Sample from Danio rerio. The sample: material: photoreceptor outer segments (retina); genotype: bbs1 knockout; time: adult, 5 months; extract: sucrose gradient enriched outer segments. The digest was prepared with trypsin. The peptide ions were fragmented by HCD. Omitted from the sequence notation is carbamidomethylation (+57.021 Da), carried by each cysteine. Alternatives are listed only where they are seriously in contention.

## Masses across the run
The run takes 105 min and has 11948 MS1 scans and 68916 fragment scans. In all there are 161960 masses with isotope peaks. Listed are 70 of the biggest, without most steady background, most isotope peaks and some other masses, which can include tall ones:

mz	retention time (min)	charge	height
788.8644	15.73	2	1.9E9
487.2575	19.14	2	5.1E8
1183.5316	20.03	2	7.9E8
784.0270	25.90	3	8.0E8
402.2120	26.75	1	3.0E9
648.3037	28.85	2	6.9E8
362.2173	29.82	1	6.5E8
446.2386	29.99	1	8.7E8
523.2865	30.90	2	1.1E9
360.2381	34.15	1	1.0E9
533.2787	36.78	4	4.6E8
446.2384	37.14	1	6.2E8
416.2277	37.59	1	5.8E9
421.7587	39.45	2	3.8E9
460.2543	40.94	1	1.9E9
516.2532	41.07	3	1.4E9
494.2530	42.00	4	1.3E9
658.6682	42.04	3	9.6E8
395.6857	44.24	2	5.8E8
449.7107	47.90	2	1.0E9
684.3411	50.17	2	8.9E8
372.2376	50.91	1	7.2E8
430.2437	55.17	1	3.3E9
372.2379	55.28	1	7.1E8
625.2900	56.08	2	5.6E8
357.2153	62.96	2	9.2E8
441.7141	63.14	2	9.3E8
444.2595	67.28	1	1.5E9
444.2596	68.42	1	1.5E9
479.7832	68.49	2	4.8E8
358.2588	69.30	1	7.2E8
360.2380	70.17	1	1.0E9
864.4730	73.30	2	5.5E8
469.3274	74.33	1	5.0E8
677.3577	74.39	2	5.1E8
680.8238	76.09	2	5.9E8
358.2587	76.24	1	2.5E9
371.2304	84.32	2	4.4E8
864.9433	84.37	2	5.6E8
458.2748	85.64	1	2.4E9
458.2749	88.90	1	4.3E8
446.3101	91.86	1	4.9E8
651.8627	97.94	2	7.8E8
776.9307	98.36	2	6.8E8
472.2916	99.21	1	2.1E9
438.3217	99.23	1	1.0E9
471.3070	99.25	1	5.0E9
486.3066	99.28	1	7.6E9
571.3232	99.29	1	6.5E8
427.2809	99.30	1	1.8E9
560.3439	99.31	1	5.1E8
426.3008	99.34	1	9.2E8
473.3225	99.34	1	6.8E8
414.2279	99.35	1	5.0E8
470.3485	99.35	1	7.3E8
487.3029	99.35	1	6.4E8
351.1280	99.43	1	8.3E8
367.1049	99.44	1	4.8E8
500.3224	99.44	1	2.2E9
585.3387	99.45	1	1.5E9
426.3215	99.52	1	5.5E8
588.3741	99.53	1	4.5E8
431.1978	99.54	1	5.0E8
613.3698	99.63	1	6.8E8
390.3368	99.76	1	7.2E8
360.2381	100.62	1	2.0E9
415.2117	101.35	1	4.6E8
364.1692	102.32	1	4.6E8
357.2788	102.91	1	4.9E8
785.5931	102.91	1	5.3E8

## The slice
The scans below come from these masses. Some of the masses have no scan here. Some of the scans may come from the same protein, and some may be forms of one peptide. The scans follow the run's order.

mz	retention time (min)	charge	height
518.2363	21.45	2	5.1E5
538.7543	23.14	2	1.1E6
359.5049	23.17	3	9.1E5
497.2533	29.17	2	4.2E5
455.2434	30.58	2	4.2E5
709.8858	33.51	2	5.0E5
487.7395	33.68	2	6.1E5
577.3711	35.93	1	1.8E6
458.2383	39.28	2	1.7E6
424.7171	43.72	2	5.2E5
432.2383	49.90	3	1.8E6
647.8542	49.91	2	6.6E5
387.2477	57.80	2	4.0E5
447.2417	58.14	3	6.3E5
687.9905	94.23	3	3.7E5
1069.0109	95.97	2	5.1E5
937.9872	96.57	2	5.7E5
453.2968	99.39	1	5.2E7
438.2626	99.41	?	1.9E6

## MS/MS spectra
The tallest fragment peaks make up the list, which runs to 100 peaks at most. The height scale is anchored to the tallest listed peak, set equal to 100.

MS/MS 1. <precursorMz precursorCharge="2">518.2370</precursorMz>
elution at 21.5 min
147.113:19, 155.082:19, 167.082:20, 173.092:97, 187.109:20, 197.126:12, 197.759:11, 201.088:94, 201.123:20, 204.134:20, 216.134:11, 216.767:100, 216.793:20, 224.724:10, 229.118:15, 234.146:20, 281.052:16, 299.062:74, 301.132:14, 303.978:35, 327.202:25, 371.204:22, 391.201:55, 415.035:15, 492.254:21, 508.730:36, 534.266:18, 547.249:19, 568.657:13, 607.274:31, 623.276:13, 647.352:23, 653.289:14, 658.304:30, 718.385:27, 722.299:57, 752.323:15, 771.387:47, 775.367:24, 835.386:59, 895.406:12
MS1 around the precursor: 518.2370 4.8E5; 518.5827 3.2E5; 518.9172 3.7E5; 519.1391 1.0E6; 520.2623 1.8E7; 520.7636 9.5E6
Best hit: AELDDTPM[Oxidation]K
Confidence in the match: 0.99
Fragment assignments:
y(1): 147.113
a(2): 173.092
b(2): 201.088
y(3)-64: 327.202
y(3): 391.201
y(5): 607.274
y(6)-64: 658.304
y(6): 722.299
y(7)-64: 771.387
y(7): 835.386

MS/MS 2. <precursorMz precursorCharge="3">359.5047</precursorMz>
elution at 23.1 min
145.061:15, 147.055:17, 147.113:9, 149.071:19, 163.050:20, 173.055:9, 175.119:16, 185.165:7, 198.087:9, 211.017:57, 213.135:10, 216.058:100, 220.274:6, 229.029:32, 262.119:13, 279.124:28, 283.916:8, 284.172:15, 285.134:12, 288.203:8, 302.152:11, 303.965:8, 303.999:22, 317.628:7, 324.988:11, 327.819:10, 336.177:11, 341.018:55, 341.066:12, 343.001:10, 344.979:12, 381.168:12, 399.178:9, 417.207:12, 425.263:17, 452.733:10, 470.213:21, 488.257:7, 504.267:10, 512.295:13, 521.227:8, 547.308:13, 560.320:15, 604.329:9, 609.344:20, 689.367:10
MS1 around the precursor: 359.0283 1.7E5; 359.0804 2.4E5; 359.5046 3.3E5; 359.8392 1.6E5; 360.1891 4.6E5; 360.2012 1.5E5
Best hit: DGAGSEYLHK
Confidence in the match: 0.90
Fragment assignments:
a(2): 145.061
y(1): 147.113
b(2): 173.055
y(2): 284.172
y(5)-18^2: 336.177
y(7)^2: 417.207
y(8)^2: 452.733
y(4): 560.320
y(5): 689.367
Probably mixed in: HFNAPSHIR (3+, m/z 360.19): y(1) 175.119, b(2) 285.134, y(2) 288.203, b(3) 399.178, y(3) 425.263, b(4) 470.213, y(4) 512.295, y(5) 609.344

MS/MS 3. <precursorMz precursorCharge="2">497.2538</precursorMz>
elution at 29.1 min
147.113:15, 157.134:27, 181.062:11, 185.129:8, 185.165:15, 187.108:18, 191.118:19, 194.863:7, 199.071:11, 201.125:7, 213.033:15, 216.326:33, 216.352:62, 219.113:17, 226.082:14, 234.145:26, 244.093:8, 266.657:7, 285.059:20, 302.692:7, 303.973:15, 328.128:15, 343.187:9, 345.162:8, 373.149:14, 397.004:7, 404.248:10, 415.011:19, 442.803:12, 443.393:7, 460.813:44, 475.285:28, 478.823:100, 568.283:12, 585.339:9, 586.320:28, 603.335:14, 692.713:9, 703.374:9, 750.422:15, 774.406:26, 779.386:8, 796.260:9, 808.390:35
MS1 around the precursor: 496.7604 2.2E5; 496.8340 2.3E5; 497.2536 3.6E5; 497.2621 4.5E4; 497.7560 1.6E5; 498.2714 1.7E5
Best hit: ENFQAAVSK
Confidence in the match: 0.99
Fragment assignments:
y(1): 147.113
b(2)-18: 226.082
y(2): 234.145
b(2): 244.093
b(3)-18: 373.149
y(4): 404.248
y(5): 475.285
y(6)-18: 585.339
y(6)-17: 586.320
y(6): 603.335
y(7): 750.422

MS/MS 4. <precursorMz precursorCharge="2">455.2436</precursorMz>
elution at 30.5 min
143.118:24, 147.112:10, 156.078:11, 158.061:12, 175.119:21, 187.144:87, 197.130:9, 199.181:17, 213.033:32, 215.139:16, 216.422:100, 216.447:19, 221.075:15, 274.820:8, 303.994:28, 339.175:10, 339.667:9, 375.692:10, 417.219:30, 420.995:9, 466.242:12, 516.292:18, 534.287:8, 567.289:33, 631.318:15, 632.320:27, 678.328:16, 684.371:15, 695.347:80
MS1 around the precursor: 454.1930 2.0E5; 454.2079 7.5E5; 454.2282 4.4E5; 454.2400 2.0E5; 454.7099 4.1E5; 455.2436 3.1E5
Best hit: TIQTGSFR
Confidence in the match: 0.85
Fragment assignments:
y(1): 175.119
a(2): 187.144
b(2)-18: 197.130
b(2): 215.139
y(6)-18^2: 339.175
y(6)-17^2: 339.667
y(4): 466.242
y(5): 567.289
y(6): 695.347

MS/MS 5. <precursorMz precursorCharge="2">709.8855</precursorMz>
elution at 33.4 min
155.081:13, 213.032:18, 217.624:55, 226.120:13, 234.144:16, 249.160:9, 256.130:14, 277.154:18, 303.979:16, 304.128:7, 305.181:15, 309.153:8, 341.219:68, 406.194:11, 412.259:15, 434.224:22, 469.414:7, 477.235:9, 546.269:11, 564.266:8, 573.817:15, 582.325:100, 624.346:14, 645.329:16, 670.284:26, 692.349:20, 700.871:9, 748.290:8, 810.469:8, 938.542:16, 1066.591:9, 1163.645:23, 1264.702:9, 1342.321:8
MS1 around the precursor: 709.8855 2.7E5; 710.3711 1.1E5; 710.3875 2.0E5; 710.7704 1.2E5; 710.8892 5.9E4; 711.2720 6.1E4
Best hit: GPTPQQTPTVAPPK
Confidence in the match: 0.99
Fragment assignments:
b(2): 155.081
int. PQ: 226.120
b(3): 256.130
y(3): 341.219
y(4): 412.259
y(11)-17^2: 573.817
y(11)^2: 582.325
y(12)-17^2: 624.346
y(8): 810.469
y(9): 938.542
y(10): 1066.591
y(11): 1163.645
y(12): 1264.702

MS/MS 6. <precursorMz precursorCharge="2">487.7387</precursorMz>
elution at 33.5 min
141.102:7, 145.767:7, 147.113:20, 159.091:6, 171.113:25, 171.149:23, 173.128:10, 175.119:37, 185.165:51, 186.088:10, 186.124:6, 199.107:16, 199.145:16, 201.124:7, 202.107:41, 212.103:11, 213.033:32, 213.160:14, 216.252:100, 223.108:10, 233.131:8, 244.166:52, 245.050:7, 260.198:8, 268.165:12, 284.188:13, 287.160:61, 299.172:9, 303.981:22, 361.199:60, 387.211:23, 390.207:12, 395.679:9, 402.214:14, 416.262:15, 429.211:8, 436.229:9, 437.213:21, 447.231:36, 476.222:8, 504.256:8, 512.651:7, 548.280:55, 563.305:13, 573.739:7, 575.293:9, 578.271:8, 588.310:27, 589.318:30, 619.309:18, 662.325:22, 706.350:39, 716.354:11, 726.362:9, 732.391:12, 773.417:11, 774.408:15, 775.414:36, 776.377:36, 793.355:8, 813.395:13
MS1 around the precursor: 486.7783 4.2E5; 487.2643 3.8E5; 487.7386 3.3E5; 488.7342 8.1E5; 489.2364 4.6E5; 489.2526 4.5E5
Best hit: TPNSVDWR
Confidence in the match: 0.99
Fragment assignments:
imm(W): 159.091
a(2): 171.113
y(1): 175.119
b(2): 199.107
y(2): 361.199
y(7)^2: 437.213
y(3): 476.222
y(4): 575.293
y(5): 662.325
y(6): 776.377

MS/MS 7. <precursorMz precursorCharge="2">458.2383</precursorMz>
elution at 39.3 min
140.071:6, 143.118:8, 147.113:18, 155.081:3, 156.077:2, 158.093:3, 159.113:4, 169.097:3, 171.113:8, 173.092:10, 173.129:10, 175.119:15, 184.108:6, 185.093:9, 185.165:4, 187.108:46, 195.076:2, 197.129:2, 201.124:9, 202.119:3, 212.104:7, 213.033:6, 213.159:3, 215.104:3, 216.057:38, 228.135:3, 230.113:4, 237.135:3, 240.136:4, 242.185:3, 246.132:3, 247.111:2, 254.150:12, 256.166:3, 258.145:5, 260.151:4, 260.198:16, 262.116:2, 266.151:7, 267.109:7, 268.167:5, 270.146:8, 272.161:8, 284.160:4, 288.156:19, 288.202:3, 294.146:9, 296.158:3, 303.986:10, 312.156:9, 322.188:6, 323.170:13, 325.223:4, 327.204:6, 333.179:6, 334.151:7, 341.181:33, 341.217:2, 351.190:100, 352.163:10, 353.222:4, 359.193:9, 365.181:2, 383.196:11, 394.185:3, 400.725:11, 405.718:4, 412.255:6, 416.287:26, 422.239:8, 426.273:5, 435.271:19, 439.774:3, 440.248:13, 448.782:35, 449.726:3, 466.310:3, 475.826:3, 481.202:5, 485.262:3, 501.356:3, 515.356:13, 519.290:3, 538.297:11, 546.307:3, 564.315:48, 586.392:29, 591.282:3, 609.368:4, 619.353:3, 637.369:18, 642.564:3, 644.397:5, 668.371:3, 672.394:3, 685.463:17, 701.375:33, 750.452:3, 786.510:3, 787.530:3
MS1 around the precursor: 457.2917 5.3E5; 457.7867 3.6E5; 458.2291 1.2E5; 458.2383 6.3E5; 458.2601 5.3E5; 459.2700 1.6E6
Best hit: DVHEFLR
Confidence in the match: 0.99
Fragment assignments:
y(1)-17: 158.093
y(1): 175.119
a(2): 187.108
b(2): 215.104
y(2): 288.202
b(3)-18: 334.151
y(5)^2: 351.190
b(3): 352.163
y(6)^2: 400.725
y(3): 435.271
precursor-17^2: 449.726
b(4): 481.202
y(4)-18: 546.307
y(4): 564.315
y(5): 701.375

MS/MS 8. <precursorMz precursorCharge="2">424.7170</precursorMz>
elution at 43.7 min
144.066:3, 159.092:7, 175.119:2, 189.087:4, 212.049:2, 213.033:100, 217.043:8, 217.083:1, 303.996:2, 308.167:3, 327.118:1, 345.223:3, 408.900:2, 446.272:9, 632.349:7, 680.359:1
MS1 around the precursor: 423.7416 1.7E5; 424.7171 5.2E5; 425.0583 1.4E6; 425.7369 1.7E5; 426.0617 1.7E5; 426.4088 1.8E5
Best hit: DTWTGLR
Confidence in the match: 0.85
Fragment assignments:
imm(W): 159.092
y(1): 175.119
a(2): 189.087
b(2): 217.083
y(5)-17^2: 308.167
y(3): 345.223
y(4): 446.272
y(5): 632.349

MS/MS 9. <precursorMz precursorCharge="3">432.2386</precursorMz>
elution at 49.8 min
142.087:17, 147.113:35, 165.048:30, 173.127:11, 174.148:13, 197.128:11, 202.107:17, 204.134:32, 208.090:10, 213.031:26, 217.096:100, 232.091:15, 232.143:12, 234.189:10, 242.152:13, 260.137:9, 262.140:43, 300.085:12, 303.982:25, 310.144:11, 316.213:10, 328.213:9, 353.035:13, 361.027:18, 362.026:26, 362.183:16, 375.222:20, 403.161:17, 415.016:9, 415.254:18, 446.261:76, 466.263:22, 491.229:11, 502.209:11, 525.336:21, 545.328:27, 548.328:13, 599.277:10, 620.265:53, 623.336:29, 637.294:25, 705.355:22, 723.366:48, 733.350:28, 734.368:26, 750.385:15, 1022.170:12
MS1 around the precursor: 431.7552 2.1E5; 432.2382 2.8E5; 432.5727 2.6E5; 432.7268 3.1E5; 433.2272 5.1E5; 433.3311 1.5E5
Best hit: QLHEELVALDK
Confidence in the match: 0.99
Fragment assignments:
y(1): 147.113
b(2): 242.152
y(2): 262.140
b(5)-18^2: 310.144
b(3)-17: 362.183
y(3): 375.222
y(4): 446.261
b(4)-17: 491.229
y(5): 545.328
b(5)-17: 620.265
b(5): 637.294
b(6)-17: 733.350
b(6): 750.385

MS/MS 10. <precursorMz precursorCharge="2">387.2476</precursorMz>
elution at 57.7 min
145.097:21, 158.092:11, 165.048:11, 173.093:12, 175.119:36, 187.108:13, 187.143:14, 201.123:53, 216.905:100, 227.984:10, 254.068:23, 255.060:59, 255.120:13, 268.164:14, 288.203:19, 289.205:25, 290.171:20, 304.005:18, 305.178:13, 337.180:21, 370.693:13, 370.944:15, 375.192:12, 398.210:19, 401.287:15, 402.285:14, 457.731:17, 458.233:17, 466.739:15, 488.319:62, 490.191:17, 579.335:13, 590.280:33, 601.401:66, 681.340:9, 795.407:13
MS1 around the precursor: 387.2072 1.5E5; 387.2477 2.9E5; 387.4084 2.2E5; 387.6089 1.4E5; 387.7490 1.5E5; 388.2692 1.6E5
Best hit: ATLSLLR
Confidence in the match: 0.99
Fragment assignments:
a(2): 145.097
y(1)-17: 158.092
b(2): 173.093
y(1): 175.119
b(3)-18: 268.164
y(2): 288.203
y(3): 401.287
y(4): 488.319
y(5): 601.401

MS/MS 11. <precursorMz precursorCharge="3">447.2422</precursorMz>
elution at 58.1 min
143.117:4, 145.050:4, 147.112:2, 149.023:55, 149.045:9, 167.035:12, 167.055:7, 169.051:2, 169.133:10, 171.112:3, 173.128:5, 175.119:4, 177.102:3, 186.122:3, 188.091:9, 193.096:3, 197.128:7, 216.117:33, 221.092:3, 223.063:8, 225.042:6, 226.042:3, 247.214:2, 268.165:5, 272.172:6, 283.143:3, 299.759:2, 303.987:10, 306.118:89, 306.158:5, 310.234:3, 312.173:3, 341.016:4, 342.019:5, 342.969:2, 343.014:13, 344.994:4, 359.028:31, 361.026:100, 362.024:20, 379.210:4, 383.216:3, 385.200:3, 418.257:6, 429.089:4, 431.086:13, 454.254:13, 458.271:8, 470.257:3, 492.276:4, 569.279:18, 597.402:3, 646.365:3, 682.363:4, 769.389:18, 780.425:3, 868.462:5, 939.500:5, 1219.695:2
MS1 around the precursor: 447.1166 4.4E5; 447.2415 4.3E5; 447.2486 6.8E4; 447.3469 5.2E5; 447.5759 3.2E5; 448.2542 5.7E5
Best hit: FGPVAVSIDAAHR
Confidence in the match: 0.90
Fragment assignments:
y(1): 175.119
a(2): 177.102
y(2): 312.173
y(11)^3: 379.210
y(3): 383.216
y(7)^2: 385.200
y(4): 454.254
y(9)^2: 470.257
y(5): 569.279
y(6): 682.363
y(7): 769.389
y(8): 868.462
y(9): 939.500

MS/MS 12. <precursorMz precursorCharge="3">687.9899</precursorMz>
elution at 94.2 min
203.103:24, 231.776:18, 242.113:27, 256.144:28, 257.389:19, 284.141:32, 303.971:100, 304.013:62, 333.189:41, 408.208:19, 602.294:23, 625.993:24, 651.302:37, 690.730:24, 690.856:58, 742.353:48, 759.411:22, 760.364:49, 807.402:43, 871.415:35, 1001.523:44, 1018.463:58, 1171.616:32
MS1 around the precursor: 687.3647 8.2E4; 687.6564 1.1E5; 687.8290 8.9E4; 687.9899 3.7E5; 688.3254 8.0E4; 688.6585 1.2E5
Best hit: HTSYISAPWFDM[Oxidation]YLSAR selected as M+1
Confidence in the match: 0.90
Fragment assignments:
y(3): 333.189
b(5): 602.294
y(10)^2: 651.302
b(7)-18: 742.353
b(7): 760.364
y(7)-64: 807.402
y(8): 1018.463

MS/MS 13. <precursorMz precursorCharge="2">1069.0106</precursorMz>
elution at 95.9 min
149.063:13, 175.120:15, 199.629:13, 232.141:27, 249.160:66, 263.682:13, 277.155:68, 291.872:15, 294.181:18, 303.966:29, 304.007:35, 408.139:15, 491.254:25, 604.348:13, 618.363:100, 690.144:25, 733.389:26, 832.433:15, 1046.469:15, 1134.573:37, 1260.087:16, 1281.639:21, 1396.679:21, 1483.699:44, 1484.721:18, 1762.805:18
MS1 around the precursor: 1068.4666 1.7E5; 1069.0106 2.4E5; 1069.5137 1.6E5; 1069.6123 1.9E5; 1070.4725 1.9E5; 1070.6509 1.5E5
Best hit: YIVDYSDFSSQVDPNIFK
Confidence in the match: 0.99
Fragment assignments:
a(2): 249.160
b(2): 277.155
y(2): 294.181
b(4): 491.254
y(5): 618.363
y(6): 733.389
y(10): 1134.573
y(11): 1281.639
y(12): 1396.679
y(13): 1483.699

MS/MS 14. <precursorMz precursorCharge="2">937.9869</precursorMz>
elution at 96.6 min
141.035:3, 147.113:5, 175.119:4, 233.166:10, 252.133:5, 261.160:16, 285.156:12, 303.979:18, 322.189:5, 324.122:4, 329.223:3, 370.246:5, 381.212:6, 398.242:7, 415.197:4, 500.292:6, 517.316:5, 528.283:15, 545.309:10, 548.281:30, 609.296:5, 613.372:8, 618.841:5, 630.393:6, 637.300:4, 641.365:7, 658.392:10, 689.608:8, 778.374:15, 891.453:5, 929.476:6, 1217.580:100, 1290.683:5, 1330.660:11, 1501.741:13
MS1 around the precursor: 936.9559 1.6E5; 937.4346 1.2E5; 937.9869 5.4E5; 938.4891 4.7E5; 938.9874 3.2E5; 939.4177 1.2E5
Best hit: LFIGNLPNDITEPEFR
Confidence in the match: 0.99
Fragment assignments:
y(1): 175.119
a(2): 233.166
b(2): 261.160
int. IGN: 285.156
y(2): 322.189
int. IGNL: 398.242
a(5): 517.316
b(5)-17: 528.283
b(5): 545.309
y(4): 548.281
y(10)^2: 609.296
b(6)-17: 641.365
b(6): 658.392
y(6): 778.374
y(7): 891.453
precursor-17^2: 929.476
y(10): 1217.580
y(11): 1330.660
y(13): 1501.741

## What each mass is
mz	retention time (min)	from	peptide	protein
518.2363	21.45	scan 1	AELDDTPM[Oxidation]K	sfpq
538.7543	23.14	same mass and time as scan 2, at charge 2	DGAGSEYLHK	cpt2
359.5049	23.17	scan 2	DGAGSEYLHK	cpt2
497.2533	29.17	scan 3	ENFQAAVSK	cpt2
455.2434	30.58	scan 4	TIQTGSFR	cnpy2
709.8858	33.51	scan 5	GPTPQQTPTVAPPK	sfpq
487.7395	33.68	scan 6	TPNSVDWR	wu:fi12h07
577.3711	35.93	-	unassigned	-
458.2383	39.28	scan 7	DVHEFLR	cpt2
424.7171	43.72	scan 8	DTWTGLR	cpt2
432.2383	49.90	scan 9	QLHEELVALDK	cpt2
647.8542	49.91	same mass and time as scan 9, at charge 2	QLHEELVALDK	cpt2
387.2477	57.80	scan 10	ATLSLLR	sfpq
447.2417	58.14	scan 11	FGPVAVSIDAAHR	wu:fi12h07
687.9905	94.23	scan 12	HTSYISAPWFDM[Oxidation]YLSAR selected as M+1	cpt2
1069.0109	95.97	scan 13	YIVDYSDFSSQVDPNIFK	wu:fi12h07
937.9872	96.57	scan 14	LFIGNLPNDITEPEFR	sfpq
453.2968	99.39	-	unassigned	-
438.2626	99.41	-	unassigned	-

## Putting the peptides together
- Scans 1, 5, 10 and 14: 4 peptides of Splicing factor, proline- and glutamine-rich (sfpq, A0A8M1PEX4). These scans cover residues 113-126, 222-228, 241-256 and 292-300 of its 638 residues.
- Scans 2, 3, 7, 8, 9 and 12: 6 peptides of Carnitine O-palmitoyltransferase 2, mitochondrial (cpt2, Q5U3U3). These scans cover residues 40-49, 106-116, 120-136, 309-315, 444-452 and 644-650 of its 669 residues.
- Scans 6, 11 and 13: 3 peptides of Uncharacterized protein LOC550326 precursor (wu:fi12h07, F1R9W6). These scans cover residues 186-203, 327-334 and 457-469 of its 546 residues.